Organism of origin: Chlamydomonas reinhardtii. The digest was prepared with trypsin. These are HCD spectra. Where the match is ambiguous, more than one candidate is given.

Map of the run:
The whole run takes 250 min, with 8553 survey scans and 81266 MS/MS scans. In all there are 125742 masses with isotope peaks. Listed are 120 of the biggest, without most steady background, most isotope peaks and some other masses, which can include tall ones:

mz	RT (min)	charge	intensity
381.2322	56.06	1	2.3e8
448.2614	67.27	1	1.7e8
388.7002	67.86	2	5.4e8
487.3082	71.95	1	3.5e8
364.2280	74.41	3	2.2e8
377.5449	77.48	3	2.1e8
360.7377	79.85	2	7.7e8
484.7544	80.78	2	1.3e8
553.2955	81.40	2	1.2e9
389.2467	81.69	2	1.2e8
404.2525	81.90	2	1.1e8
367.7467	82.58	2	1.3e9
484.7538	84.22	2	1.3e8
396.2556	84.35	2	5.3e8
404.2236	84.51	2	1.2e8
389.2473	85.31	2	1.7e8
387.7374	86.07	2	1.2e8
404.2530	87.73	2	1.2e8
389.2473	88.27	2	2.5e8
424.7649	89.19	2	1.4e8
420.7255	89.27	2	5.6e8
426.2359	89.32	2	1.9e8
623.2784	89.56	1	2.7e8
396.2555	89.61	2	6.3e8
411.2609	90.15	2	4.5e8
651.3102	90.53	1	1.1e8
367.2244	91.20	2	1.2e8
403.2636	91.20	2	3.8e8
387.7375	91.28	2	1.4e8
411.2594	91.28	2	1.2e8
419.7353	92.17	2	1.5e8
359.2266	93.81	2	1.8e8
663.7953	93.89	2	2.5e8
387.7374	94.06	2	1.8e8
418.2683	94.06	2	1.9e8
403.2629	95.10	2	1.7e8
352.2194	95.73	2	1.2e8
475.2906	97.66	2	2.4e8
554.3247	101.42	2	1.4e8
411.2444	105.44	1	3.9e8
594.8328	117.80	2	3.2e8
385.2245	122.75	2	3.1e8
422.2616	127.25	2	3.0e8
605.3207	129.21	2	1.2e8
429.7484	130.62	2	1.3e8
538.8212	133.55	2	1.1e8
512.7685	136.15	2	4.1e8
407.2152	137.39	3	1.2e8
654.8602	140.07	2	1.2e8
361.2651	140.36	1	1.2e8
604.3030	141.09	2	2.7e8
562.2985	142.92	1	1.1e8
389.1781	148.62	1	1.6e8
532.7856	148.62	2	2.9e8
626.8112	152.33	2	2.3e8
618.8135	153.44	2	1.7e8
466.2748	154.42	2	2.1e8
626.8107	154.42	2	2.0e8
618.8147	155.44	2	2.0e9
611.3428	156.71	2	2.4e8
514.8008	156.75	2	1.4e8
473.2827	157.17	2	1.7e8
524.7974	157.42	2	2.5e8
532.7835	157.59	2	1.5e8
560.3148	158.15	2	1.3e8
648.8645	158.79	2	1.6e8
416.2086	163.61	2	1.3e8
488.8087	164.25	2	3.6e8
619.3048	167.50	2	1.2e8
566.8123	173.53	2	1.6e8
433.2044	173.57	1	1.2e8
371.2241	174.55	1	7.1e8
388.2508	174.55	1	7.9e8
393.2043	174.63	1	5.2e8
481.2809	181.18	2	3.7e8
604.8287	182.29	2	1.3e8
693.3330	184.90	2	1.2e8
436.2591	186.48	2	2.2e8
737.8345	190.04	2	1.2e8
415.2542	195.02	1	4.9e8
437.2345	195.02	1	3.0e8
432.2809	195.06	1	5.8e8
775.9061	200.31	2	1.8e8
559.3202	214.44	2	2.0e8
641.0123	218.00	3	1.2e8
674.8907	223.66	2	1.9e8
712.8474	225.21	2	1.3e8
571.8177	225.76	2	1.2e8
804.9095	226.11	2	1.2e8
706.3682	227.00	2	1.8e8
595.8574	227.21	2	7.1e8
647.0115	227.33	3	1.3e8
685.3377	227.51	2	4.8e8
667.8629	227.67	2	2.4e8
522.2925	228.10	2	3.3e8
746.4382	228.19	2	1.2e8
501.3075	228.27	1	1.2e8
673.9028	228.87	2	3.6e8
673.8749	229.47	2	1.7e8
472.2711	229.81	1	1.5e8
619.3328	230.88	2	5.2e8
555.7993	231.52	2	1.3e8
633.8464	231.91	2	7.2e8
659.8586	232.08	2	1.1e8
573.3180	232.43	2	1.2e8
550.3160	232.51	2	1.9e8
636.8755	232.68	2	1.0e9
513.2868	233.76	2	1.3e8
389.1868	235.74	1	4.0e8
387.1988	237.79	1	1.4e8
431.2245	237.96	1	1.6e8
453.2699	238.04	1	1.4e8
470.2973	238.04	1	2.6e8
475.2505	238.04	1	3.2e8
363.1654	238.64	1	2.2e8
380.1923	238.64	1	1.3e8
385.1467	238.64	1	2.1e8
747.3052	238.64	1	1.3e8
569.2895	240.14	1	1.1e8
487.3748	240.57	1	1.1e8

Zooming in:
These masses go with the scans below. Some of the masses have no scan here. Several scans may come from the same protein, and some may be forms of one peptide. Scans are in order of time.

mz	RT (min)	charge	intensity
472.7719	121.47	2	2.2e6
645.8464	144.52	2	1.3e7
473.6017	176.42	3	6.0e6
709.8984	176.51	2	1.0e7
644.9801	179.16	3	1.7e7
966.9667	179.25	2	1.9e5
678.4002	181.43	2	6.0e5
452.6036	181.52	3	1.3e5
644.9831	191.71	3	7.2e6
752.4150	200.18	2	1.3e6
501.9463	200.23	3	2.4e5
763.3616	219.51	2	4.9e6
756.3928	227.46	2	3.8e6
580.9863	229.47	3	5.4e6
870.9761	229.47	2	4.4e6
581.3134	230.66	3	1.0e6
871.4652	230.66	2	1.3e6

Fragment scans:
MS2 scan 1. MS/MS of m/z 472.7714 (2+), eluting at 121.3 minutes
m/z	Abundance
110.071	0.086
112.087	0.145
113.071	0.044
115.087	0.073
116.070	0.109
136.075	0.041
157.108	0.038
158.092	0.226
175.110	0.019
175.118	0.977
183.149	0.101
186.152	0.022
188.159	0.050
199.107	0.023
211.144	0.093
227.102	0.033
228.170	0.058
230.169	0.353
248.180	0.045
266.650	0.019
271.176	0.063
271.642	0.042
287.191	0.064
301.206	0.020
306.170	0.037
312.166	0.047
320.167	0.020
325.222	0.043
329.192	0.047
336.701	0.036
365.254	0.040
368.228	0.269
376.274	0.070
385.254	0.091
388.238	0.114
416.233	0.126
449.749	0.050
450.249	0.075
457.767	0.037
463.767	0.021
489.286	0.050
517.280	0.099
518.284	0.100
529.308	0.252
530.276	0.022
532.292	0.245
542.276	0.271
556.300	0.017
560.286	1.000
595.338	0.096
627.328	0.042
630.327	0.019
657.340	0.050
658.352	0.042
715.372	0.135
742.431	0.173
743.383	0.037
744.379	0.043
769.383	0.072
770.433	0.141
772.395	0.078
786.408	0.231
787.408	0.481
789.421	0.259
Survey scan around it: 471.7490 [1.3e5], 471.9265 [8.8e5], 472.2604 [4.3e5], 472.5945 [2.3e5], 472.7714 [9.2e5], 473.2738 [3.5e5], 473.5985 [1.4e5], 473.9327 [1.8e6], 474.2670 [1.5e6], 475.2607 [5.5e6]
Rank 1: (tmt)-GEGSPLR
Confidence in the match: 0.60
Next best: n/a
Annotation:
Imm-R-NH3: 112.087
y1-H2O: 157.108
y1-NH3: 158.092
y1: 175.118
PL-CO internal: 183.149
PL internal: 211.144
cleaved tag: 230.169
y2-NH3: 271.176
b1: 287.191
y3-NH3: 368.228
y3: 385.254
a2: 388.238
b2: 416.233
precursor-H2O²⁺: 463.767
y5: 529.308
a4: 532.292
b4-H2O: 542.276
b4: 560.286
b5: 657.340
y6: 658.352

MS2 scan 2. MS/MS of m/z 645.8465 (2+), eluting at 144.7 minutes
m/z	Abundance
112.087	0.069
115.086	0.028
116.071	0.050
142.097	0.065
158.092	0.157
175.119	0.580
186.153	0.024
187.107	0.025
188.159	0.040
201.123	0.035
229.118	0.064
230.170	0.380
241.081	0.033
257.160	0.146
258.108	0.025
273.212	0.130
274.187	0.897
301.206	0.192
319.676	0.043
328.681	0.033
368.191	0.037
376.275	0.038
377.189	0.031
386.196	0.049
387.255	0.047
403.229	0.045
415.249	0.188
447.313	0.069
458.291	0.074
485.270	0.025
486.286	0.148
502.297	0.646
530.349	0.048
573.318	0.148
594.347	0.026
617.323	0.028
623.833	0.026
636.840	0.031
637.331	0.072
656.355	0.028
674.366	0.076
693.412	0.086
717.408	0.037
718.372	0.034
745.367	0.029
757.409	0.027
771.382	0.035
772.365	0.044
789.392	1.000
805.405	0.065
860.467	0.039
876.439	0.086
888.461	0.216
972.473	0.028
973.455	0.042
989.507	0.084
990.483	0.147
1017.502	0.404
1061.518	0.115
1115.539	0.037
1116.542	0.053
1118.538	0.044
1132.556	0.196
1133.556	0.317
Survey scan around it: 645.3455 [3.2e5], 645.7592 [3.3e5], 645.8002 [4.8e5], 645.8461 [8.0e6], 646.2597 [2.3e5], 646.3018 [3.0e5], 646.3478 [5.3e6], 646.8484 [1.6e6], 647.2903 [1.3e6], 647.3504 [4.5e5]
Rank 1: (tmt)-ANASTDVEVR
Confidence in the match: 0.99
Next best: n/a
Annotation:
Imm-R-NH3: 112.087
y1-NH3: 158.092
y1: 175.119
VE-CO internal: 201.123
VE internal: 229.118
cleaved tag: 230.170
y2-NH3: 257.160
a1: 273.212
y2: 274.187
b1: 301.206
a2: 387.255
y3: 403.229
b2: 415.249
a3: 458.291
y4-NH3: 485.270
b3: 486.286
y4: 502.297
b4: 573.318
y5: 617.323
precursor-H2O²⁺: 636.840
precursor-NH3²⁺: 637.331
b5-H2O: 656.355
b5: 674.366
y6: 718.372
b6-H2O: 771.382
b6-NH3: 772.365
b6: 789.392
y7: 805.405
a7: 860.467
y8: 876.439
b7: 888.461
y9-H2O: 972.473
y9-NH3: 973.455
a8: 989.507
y9: 990.483
b8: 1017.502

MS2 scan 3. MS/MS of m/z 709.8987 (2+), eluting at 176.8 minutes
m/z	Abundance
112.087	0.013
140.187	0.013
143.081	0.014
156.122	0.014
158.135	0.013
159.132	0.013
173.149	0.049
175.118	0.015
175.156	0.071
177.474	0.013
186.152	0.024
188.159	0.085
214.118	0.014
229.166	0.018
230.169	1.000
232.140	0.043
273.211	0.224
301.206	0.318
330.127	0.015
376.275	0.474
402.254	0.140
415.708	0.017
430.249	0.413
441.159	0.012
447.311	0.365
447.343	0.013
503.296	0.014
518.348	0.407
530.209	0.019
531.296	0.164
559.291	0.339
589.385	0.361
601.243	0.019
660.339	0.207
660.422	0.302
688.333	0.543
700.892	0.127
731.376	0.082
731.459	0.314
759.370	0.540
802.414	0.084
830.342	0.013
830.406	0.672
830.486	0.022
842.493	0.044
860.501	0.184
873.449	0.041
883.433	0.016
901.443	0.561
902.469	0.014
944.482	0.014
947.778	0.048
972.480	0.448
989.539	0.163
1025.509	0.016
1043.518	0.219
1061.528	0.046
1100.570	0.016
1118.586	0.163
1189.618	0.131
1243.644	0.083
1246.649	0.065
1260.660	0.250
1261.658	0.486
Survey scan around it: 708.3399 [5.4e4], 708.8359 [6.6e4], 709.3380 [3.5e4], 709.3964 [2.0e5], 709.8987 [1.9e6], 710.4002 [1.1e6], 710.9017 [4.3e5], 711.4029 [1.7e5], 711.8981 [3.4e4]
Rank 1: (tmt)-AEEEAAAAAK(tmt)
Confidence in the match: 0.99
Next best: n/a
Annotation:
AA internal: 143.081
AAA internal: 214.118
cleaved tag: 230.169
a1: 273.211
b1: 301.206
EEA internal: 330.127
y1: 376.275
a2: 402.254
b2: 430.249
y2: 447.311
y3: 518.348
a3: 531.296
b3: 559.291
y4: 589.385
a4: 660.339
y5: 660.422
b4: 688.333
precursor-H2O²⁺: 700.892
a5: 731.376
y6: 731.459
b5: 759.370
a6: 802.414
b6: 830.406
y7-H2O: 842.493
y7: 860.501
a7: 873.449
b7-H2O: 883.433
b7: 901.443
a8: 944.482
b8: 972.480
y8: 989.539
b9-H2O: 1025.509
b9: 1043.518
y9-H2O: 1100.570
y9: 1118.586

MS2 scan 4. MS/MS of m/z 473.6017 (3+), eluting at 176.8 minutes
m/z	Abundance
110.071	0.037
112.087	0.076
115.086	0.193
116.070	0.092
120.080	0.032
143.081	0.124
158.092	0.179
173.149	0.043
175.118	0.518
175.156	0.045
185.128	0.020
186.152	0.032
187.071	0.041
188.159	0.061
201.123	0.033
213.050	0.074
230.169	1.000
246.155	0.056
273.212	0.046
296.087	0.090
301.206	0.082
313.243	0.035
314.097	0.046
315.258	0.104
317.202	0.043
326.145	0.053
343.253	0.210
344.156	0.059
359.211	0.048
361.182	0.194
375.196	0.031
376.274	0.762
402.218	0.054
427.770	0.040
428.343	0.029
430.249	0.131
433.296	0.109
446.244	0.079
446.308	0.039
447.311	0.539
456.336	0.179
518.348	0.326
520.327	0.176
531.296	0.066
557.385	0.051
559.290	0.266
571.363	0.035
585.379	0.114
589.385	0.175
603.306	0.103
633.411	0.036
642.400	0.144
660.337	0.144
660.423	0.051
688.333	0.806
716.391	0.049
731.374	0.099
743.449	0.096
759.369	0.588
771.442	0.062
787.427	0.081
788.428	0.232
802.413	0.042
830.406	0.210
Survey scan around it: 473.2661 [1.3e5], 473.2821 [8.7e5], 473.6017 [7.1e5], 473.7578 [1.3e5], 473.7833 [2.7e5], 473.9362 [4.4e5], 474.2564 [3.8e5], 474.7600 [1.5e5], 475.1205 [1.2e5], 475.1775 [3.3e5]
Same neutral mass as scan 3, at another charge and at about the same time. Recurring here: that scan's b4, b5, b6, y1, y2, y3, y4 and y5.
Rank 1: (tmt)-AEEEAAAAAK(tmt)
Confidence in the match: 0.99
Next best: n/a
Annotation:
AA-CO internal: 115.086
AA internal: 143.081
cleaved tag: 230.169
a1: 273.212
b1: 301.206
y1: 376.274
b2: 430.249
y2: 447.311
y3: 518.348
a3: 531.296
b3: 559.290
y4: 589.385
a4: 660.337
y5: 660.423
b4: 688.333
a5: 731.374
b5: 759.369
a6: 802.413
b6: 830.406

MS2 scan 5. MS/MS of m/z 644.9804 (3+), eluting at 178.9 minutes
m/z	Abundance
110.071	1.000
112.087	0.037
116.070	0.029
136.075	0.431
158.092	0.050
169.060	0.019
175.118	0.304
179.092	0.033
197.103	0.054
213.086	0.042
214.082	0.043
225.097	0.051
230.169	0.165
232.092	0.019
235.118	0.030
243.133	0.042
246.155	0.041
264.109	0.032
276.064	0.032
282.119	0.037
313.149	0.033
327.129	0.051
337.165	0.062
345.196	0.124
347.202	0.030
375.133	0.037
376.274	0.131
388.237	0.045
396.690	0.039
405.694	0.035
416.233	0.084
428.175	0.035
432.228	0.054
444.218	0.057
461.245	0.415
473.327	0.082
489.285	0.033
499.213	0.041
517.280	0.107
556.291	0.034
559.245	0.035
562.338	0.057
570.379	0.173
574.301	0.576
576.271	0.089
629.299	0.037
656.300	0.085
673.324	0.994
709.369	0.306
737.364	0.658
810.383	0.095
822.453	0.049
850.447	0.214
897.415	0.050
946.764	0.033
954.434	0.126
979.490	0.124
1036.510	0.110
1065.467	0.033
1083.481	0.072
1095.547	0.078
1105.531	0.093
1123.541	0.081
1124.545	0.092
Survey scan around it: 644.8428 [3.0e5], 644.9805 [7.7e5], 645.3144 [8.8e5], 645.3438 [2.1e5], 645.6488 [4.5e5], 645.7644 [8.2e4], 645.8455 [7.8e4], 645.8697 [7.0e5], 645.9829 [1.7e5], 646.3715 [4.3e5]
Rank 1: (tmt)-DATGYLEGSHPDNTAR
Confidence in the match: 0.99
Next best: n/a
Annotation:
Imm-H: 110.071
Imm-R-NH3: 112.087
Imm-Y: 136.075
y1-NH3: 158.092
y1: 175.118
SH-CO internal: 197.103
PD internal: 213.086
SH internal: 225.097
cleaved tag: 230.169
HP internal: 235.118
LE internal: 243.133
y2: 246.155
GSH-H2O internal: 264.109
GSH internal: 282.119
PDN internal: 327.129
y6²⁺: 337.165
b1: 345.196
y3: 347.202
a2: 388.237
y7-H2O²⁺: 396.690
y7²⁺: 405.694
b2: 416.233
PDNT internal: 428.175
y4-NH3: 444.218
y4: 461.245
a3: 489.285
PDNTA internal: 499.213
b3: 517.280
b4-H2O: 556.291
y5-NH3: 559.245
b4: 574.301
y5: 576.271
y6-NH3: 656.300
y6: 673.324
a5: 709.369
b5: 737.364
y7: 810.383
a6: 822.453
b6: 850.447
y8: 897.415
y9: 954.434
b7: 979.490
b8: 1036.510
y10-H2O: 1065.467
y10: 1083.481
a9: 1095.547
b9-H2O: 1105.531
b9: 1123.541
b9 iso1: 1124.545

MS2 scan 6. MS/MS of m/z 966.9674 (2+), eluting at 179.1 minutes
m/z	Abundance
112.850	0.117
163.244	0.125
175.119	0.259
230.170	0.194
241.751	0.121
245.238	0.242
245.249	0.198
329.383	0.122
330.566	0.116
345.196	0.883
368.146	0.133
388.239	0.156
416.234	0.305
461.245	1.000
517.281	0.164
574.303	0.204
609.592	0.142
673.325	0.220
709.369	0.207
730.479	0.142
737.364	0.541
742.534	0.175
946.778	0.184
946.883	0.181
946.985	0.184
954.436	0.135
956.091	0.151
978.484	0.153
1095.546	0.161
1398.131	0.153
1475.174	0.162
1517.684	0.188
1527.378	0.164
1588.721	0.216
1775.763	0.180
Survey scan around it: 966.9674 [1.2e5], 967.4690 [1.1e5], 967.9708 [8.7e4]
Same neutral mass as scan 5, at another charge and at about the same time. Shared peaks include scan 5's b2, b3, b4, b5, y1, y4, y6 and y9.
Rank 1: (tmt)-DATGYLEGSHPDNTAR
Confidence in the match: 0.99
Next best: n/a
Annotation:
y1: 175.119
cleaved tag: 230.170
b1: 345.196
a2: 388.239
b2: 416.234
y4: 461.245
b3: 517.281
b4: 574.303
y6: 673.325
a5: 709.369
b5: 737.364
y9: 954.436
y14: 1517.684
y15: 1588.721

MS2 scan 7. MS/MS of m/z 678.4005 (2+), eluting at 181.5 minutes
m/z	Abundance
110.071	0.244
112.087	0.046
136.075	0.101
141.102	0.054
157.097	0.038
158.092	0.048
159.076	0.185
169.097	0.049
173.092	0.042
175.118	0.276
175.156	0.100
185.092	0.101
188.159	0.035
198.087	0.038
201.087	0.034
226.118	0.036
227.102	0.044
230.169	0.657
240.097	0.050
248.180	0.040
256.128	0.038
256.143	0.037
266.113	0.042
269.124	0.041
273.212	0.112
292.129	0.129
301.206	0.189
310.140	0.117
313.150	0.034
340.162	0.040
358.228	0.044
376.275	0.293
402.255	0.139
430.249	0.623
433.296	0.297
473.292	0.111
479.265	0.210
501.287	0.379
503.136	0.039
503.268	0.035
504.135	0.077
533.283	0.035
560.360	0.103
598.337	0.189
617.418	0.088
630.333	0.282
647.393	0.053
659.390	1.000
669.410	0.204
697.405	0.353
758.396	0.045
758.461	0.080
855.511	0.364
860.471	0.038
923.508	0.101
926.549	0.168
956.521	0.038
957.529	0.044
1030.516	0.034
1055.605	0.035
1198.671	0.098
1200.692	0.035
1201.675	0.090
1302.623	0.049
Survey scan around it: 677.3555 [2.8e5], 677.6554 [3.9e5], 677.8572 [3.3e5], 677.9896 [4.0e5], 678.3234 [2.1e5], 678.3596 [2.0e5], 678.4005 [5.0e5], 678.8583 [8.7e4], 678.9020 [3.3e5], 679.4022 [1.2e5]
Rank 1: (tmt)-AEAPVPEGK(tmt)
Confidence in the match: 0.99
Next best: n/a
Annotation:
AP-CO internal: 141.102
AP internal: 169.097
EA-CO internal: 173.092
EA internal: 201.087
PE internal: 227.102
cleaved tag: 230.169
a1: 273.212
b1: 301.206
y1: 376.275
a2: 402.255
b2: 430.249
y2: 433.296
a3: 473.292
b3: 501.287
b4: 598.337
y4: 659.390
a5: 669.410
b5: 697.405
y5: 758.461
y6: 855.511
b7: 923.508
y7: 926.549

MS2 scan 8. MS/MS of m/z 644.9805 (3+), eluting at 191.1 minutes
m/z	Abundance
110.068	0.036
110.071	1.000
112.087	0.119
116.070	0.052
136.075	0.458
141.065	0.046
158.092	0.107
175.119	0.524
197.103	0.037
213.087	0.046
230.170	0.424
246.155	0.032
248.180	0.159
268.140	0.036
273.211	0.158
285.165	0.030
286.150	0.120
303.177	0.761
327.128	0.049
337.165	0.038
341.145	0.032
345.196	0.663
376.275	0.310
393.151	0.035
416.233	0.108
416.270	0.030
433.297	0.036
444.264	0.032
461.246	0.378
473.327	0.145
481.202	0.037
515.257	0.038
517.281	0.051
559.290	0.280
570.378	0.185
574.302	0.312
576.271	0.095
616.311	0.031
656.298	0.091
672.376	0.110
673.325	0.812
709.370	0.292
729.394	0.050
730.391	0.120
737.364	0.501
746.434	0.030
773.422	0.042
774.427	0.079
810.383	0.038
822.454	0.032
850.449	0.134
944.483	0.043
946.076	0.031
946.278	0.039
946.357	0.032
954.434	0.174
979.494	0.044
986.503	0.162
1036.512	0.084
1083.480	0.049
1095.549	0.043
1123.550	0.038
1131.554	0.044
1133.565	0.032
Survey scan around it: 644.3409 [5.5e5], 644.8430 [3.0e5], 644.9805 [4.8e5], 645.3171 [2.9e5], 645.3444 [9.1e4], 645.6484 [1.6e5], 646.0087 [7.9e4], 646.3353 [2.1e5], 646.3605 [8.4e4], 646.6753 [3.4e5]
Same precursor as scan 5, but 12 min later. Shared peaks include scan 5's y2, y4, y5, y6, y6²⁺, y7, y9 and y10.
Rank 1: (tmt)-DATGYLEGSHPDNTAR
Confidence in the match: 0.99
Next best: n/a
Annotation:
Imm-H: 110.071
Imm-R-NH3: 112.087
Imm-Y: 136.075
y1-NH3: 158.092
y1: 175.119
PD internal: 213.087
cleaved tag: 230.170
y2: 246.155
PDN internal: 327.128
y6²⁺: 337.165
b1: 345.196
b2: 416.233
y4: 461.246
b3: 517.281
b4: 574.302
y5: 576.271
y6-NH3: 656.298
y6: 673.325
a5: 709.370
b5: 737.364
y7: 810.383
a6: 822.454
b6: 850.449
y9: 954.434
b7: 979.494
b8: 1036.512
y10: 1083.480
a9: 1095.549
b9: 1123.550
Probable co-eluting peptide: (tmt)-DVDLTPDQR, charge 2, m/z 644.34; its peaks: y2 303.177, b2 444.264, y4 515.257, b3 559.290, b4 672.376, b5 773.422

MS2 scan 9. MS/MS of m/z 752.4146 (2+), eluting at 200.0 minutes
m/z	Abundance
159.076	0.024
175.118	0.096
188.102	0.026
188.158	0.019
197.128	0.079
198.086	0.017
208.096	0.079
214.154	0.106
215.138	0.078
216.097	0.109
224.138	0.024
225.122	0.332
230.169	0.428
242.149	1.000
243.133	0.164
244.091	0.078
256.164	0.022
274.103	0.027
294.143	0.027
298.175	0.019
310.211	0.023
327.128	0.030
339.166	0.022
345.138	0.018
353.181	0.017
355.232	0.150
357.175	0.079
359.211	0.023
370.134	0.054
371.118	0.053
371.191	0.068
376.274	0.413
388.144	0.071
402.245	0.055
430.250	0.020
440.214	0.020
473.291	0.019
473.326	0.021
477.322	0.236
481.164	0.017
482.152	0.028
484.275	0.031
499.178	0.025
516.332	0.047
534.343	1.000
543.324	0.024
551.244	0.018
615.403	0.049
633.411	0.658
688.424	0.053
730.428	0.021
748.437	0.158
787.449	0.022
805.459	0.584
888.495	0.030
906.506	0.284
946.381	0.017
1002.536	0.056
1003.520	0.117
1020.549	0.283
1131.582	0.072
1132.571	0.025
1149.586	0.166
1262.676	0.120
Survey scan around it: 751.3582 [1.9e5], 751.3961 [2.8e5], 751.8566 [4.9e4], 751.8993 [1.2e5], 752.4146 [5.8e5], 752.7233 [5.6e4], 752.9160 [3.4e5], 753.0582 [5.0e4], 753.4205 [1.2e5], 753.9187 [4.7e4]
Rank 1: LQLENTGDVGTK(tmt)
Confidence in the match: 0.99
Next best: n/a
Annotation:
TG internal: 159.076
NT-CO internal: 188.102
NT-H2O internal: 198.086
a2: 214.154
LE-CO internal: 215.138
NT internal: 216.097
b2-H2O: 224.138
b2-NH3: 225.122
cleaved tag: 230.169
b2: 242.149
LE internal: 243.133
EN internal: 244.091
TGD internal: 274.103
ENT-H2O internal: 327.128
LEN-H2O internal: 339.166
ENT internal: 345.138
QLE-H2O internal: 353.181
b3: 355.232
LEN internal: 357.175
QLE internal: 371.191
y1: 376.274
NTGD internal: 388.144
y2: 477.322
b4: 484.275
y3-H2O: 516.332
y3: 534.343
y4-H2O: 615.403
y4: 633.411
y5-H2O: 730.428
y5: 748.437
y6-H2O: 787.449
y6: 805.459
y7-H2O: 888.495
y7: 906.506
y8-H2O: 1002.536
y8-NH3: 1003.520
y8: 1020.549
y9-H2O: 1131.582
y9-NH3: 1132.571
y9: 1149.586
y10: 1262.676

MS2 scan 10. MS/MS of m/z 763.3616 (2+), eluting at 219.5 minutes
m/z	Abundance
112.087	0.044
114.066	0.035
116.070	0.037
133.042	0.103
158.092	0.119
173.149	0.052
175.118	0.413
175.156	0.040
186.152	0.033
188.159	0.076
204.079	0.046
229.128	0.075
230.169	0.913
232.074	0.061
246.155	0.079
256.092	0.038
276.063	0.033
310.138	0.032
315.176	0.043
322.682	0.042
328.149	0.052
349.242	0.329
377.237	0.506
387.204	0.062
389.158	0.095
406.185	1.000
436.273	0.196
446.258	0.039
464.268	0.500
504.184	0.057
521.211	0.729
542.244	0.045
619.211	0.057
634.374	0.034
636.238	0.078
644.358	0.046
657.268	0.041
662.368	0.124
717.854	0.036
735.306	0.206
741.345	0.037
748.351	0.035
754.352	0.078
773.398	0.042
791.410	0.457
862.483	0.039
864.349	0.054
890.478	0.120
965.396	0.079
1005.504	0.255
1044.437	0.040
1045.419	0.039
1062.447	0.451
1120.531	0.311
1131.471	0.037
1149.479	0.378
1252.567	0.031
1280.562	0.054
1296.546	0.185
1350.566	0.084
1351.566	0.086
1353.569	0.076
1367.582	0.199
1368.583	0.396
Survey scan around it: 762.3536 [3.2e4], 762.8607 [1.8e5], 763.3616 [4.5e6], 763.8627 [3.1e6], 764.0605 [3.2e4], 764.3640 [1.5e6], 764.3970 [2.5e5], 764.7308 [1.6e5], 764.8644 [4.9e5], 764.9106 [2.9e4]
Rank 1: (tmt)-FSPTEVDDC(cam)AR
Confidence in the match: 0.99
Next best: n/a
Annotation:
Imm-R-NH3: 112.087
Imm-C(cam): 133.042
y1-NH3: 158.092
y1: 175.118
C(cam)A-CO internal: 204.079
y2-NH3: 229.128
cleaved tag: 230.169
C(cam)A internal: 232.074
y2: 246.155
DC(cam) internal: 276.063
PTE-H2O internal: 310.138
PTE internal: 328.149
a1: 349.242
b1: 377.237
y3-NH3: 389.158
y3: 406.185
a2: 436.273
b2-H2O: 446.258
b2: 464.268
y4-NH3: 504.184
y4: 521.211
PTEVD internal: 542.244
y5-NH3: 619.211
a4: 634.374
y5: 636.238
b4-H2O: 644.358
PTEVDD internal: 657.268
b4: 662.368
y6: 735.306
precursor-H2O²⁺: 754.352
b5-H2O: 773.398
b5: 791.410
a6: 862.483
y7: 864.349
b6: 890.478
y8: 965.396
b7: 1005.504
y9-H2O: 1044.437
y9-NH3: 1045.419
y9: 1062.447
b8: 1120.531
y10-H2O: 1131.471
y10: 1149.479
a9: 1252.567
b9: 1280.562

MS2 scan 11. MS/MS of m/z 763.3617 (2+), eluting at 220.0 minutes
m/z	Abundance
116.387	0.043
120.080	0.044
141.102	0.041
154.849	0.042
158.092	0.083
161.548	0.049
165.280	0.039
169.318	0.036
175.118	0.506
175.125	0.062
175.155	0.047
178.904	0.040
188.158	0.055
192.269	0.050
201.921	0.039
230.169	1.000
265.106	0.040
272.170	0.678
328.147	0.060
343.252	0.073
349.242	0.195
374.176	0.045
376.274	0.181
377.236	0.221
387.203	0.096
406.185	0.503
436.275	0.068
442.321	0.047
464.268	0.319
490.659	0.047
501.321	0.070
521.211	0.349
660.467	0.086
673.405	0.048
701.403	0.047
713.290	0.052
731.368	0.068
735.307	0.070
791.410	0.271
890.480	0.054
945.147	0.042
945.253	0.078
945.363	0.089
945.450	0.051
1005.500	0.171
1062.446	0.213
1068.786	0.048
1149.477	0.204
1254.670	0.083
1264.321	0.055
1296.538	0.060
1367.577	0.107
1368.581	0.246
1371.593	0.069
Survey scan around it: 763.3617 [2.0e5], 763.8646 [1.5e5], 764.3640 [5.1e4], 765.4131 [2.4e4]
The same precursor as scan 10. The peaks in common include scan 10's b6, b7, y1, y3, y4, y6, y9 and y10.
Rank 1: (tmt)-FSPTEVDDC(cam)AR
Confidence in the match: 0.99
Next best: n/a
Annotation:
Imm-F: 120.080
y1-NH3: 158.092
y1: 175.118
cleaved tag: 230.169
PTE internal: 328.147
a1: 349.242
b1: 377.236
y3: 406.185
a2: 436.275
b2: 464.268
y4: 521.211
y6: 735.307
b5: 791.410
b6: 890.480
b7: 1005.500
y9: 1062.446
y10: 1149.477

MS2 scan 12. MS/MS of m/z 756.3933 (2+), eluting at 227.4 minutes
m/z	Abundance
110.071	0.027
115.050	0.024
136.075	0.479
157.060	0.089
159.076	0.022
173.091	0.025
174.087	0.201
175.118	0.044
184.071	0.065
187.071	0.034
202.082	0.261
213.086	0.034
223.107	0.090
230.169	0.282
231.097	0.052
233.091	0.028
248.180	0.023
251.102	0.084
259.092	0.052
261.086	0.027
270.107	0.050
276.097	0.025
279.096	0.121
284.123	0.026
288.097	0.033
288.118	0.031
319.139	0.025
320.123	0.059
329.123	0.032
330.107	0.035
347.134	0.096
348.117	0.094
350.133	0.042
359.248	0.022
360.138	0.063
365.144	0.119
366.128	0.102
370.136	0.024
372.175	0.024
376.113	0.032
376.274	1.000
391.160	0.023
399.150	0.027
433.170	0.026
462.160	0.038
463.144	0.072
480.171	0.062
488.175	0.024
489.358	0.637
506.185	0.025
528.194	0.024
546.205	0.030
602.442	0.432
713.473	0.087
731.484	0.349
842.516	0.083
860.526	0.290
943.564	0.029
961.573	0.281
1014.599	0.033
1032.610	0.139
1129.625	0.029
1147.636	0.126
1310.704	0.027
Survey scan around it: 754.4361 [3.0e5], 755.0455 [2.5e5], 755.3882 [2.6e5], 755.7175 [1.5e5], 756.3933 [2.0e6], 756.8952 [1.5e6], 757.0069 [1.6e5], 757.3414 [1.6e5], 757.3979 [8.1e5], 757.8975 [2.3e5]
Rank 1: NSYDATEELIK(tmt)
Confidence in the match: 0.99
Next best: n/a
Annotation:
Imm-Y: 136.075
DA-CO internal: 159.076
AT internal: 173.091
a2: 174.087
b2-H2O: 184.071
DA internal: 187.071
b2: 202.082
TE-H2O internal: 213.086
SY-CO internal: 223.107
cleaved tag: 230.169
TE internal: 231.097
SY-H2O internal: 233.091
SY internal: 251.102
EE internal: 259.092
DAT-H2O internal: 270.107
YD internal: 279.096
DAT internal: 288.118
b3-H2O: 347.134
b3-NH3: 348.117
YDA internal: 350.133
y1-NH3: 359.248
TEE internal: 360.138
b3: 365.144
SYD internal: 366.128
EEL internal: 372.175
y1: 376.274
b4-H2O: 462.160
b4-NH3: 463.144
b4: 480.171
y2: 489.358
y3: 602.442
y4-H2O: 713.473
y4: 731.484
y5-H2O: 842.516
y5: 860.526
y6-H2O: 943.564
y6: 961.573
y7-H2O: 1014.599
y7: 1032.610
y8-H2O: 1129.625
y8: 1147.636
y9: 1310.704

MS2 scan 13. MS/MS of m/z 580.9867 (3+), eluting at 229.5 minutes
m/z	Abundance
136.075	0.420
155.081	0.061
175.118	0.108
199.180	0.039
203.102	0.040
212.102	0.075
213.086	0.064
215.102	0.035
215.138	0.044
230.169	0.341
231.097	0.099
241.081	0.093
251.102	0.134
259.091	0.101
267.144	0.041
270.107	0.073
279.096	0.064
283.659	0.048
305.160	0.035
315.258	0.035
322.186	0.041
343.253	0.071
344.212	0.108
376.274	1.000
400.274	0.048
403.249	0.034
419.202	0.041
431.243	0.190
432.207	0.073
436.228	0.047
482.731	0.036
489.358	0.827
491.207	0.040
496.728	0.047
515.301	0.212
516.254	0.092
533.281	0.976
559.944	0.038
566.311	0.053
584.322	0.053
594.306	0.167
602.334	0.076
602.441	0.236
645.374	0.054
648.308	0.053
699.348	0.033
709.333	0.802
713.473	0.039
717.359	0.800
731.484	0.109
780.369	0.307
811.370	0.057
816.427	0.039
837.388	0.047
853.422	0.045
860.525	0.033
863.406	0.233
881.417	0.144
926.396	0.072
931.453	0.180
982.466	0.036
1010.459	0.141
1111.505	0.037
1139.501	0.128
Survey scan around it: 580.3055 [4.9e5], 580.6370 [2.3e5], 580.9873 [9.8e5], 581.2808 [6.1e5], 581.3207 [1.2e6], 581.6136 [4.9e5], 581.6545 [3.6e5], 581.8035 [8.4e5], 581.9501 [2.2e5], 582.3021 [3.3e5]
Relative to scan 12, this peptide measures about 229.17 Da heavier. Recurring here: that scan's y1, y2, y3, y4 and y5. Shifted by that mass: scan 12's b2 to 431.243, b3 to 594.306, b4 to 709.333.
Rank 1: (tmt)-NSYDATEELIK(tmt)
Confidence in the match: 0.99
Next best: n/a
Annotation:
Imm-Y: 136.075
TE-CO internal: 203.102
TE-H2O internal: 213.086
cleaved tag: 230.169
TE internal: 231.097
EE-H2O internal: 241.081
SY internal: 251.102
EE internal: 259.091
YD internal: 279.096
b1: 344.212
y1: 376.274
a2: 403.249
b2: 431.243
y2: 489.358
a3: 566.311
b3: 594.306
y3: 602.441
b4: 709.333
y4-H2O: 713.473
y4: 731.484
b5: 780.369
a6: 853.422
y5: 860.525
b6-H2O: 863.406
b6: 881.417
a7: 982.466
b7: 1010.459
a8: 1111.505
b8: 1139.501

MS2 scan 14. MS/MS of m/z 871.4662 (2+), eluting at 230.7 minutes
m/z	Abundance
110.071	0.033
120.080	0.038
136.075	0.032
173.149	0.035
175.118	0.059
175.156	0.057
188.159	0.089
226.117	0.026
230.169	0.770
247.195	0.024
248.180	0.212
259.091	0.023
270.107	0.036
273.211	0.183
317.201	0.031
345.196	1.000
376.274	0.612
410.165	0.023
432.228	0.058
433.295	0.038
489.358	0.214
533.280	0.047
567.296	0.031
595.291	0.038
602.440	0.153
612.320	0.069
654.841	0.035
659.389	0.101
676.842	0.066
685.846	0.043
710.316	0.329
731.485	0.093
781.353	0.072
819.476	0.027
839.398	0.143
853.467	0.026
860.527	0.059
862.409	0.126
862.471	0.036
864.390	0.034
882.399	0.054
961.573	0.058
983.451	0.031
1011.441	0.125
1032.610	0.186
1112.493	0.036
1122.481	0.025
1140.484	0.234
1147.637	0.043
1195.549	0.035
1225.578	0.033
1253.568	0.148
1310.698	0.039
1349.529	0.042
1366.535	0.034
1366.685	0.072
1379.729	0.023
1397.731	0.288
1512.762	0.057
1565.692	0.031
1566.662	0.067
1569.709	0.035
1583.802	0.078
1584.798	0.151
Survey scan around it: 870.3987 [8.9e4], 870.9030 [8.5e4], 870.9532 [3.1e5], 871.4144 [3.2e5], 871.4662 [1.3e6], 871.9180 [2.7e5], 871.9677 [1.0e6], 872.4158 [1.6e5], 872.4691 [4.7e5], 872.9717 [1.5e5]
Compared with scan 13, the neutral mass is about 0.98 Da heavier. The peaks in common include scan 13's y1, y2, y3, y4 and y5. Moved by the same mass: that scan's b1 to 345.196, b2 to 432.228, b3 to 595.291, b4 to 710.316, b5 to 781.353.
Rank 1: (tmt)-N(deam)SYDATEELIK(tmt)
Confidence in the match: 0.99
Next best: n/a
Annotation:
Imm-Y: 136.075
cleaved tag: 230.169
EE internal: 259.091
a1: 317.201
b1: 345.196
y1: 376.274
b2: 432.228
y2: 489.358
a3: 567.296
b3: 595.291
y3: 602.440
b4: 710.316
y4: 731.485
b5: 781.353
y5: 860.527
b6-H2O: 864.390
b6: 882.399
y6: 961.573
a7: 983.451
b7: 1011.441
y7: 1032.610
a8: 1112.493
b8-H2O: 1122.481
b8: 1140.484
y8: 1147.637
a9: 1225.578
b9: 1253.568
y9: 1310.698
y10-H2O: 1379.729
y10: 1397.731

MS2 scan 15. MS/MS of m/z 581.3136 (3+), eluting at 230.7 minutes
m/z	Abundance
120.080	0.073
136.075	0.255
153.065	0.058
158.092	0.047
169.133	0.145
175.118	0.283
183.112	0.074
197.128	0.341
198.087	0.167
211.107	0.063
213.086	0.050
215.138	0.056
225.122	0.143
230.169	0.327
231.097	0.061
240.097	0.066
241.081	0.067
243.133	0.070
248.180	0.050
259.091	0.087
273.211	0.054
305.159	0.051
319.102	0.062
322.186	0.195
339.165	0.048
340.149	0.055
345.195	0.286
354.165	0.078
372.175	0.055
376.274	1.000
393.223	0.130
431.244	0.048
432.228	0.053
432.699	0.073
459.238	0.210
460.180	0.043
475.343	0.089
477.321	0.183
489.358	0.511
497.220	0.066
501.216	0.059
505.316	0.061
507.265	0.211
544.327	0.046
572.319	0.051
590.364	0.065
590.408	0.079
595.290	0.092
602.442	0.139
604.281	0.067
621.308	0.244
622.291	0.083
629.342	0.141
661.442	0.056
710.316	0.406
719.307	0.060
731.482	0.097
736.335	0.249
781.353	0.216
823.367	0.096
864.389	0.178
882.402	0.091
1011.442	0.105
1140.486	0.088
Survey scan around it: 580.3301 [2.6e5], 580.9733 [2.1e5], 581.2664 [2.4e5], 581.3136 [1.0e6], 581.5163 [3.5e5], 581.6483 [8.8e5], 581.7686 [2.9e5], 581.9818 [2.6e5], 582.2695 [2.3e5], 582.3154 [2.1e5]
Same neutral mass as scan 14, in a different charge state and at about the same time. Shared peaks include that scan's b5, b6, b7, b8, y1, y2, y3 and y4.
Rank 1: (tmt)-N(deam)SYDATEELIK(tmt)
Confidence in the match: 0.99
Next best: n/a
Annotation:
Imm-Y: 136.075
TE-H2O internal: 213.086
EL-CO internal: 215.138
EL-H2O internal: 225.122
cleaved tag: 230.169
TE internal: 231.097
EE-H2O internal: 241.081
EL internal: 243.133
EE internal: 259.091
b1: 345.195
EEL-H2O internal: 354.165
EEL internal: 372.175
y1: 376.274
b2: 432.228
y2: 489.358
b3: 595.290
y3: 602.442
b4: 710.316
y4: 731.482
b5: 781.353
b6-H2O: 864.389
b6: 882.402
b7: 1011.442
b8: 1140.486

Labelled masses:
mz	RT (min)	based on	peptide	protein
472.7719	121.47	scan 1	(tmt)-GEGSPLR (uncertain)	Uncharacterized protein (A0A2K3E6E5), if the peptide is right
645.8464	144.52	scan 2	(tmt)-ANASTDVEVR	Uncharacterized protein (A0A2K3E6E5)
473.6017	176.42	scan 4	(tmt)-AEEEAAAAAK(tmt)	Uncharacterized protein (A0A2K3E6E5)
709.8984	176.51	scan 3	(tmt)-AEEEAAAAAK(tmt)	Uncharacterized protein (A0A2K3E6E5)
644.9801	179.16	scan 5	(tmt)-DATGYLEGSHPDNTAR	Uncharacterized protein (A0A2K3E6E5)
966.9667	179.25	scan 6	(tmt)-DATGYLEGSHPDNTAR	Uncharacterized protein (A0A2K3E6E5)
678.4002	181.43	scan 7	(tmt)-AEAPVPEGK(tmt)	Uncharacterized protein (A0A2K3E6E5)
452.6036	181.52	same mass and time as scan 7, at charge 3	(tmt)-AEAPVPEGK(tmt)	Uncharacterized protein (A0A2K3E6E5)
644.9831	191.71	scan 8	(tmt)-DATGYLEGSHPDNTAR	Uncharacterized protein (A0A2K3E6E5)
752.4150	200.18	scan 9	LQLENTGDVGTK(tmt)	Uncharacterized protein (A0A2K3E6E5)
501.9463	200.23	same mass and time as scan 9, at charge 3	LQLENTGDVGTK(tmt)	Uncharacterized protein (A0A2K3E6E5)
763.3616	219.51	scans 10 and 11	(tmt)-FSPTEVDDC(cam)AR	Uncharacterized protein (A0A2K3E6E5)
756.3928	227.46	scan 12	NSYDATEELIK(tmt)	Uncharacterized protein (A0A2K3E6E5)
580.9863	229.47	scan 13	(tmt)-NSYDATEELIK(tmt)	Uncharacterized protein (A0A2K3E6E5)
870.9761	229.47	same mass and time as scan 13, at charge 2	(tmt)-NSYDATEELIK(tmt)	Uncharacterized protein (A0A2K3E6E5)
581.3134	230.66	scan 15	(tmt)-N(deam)SYDATEELIK(tmt)	Uncharacterized protein (A0A2K3E6E5)
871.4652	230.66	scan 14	(tmt)-N(deam)SYDATEELIK(tmt)	Uncharacterized protein (A0A2K3E6E5)

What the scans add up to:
- Scans 2, 3, 4, 5, 6, 7, 8, 9, 10, 11, 12, 13, 14 and 15: 7 peptides of Uncharacterized protein (CHLRE_01g025400v5, A0A2K3E6E5). These scans cover residues 2606-2621, 2646-2655, 3696-3706, 3908-3918, 4340-4351, 4515-4523 and 4670-4679 of its 4929 residues. Scan 1 may belong here too.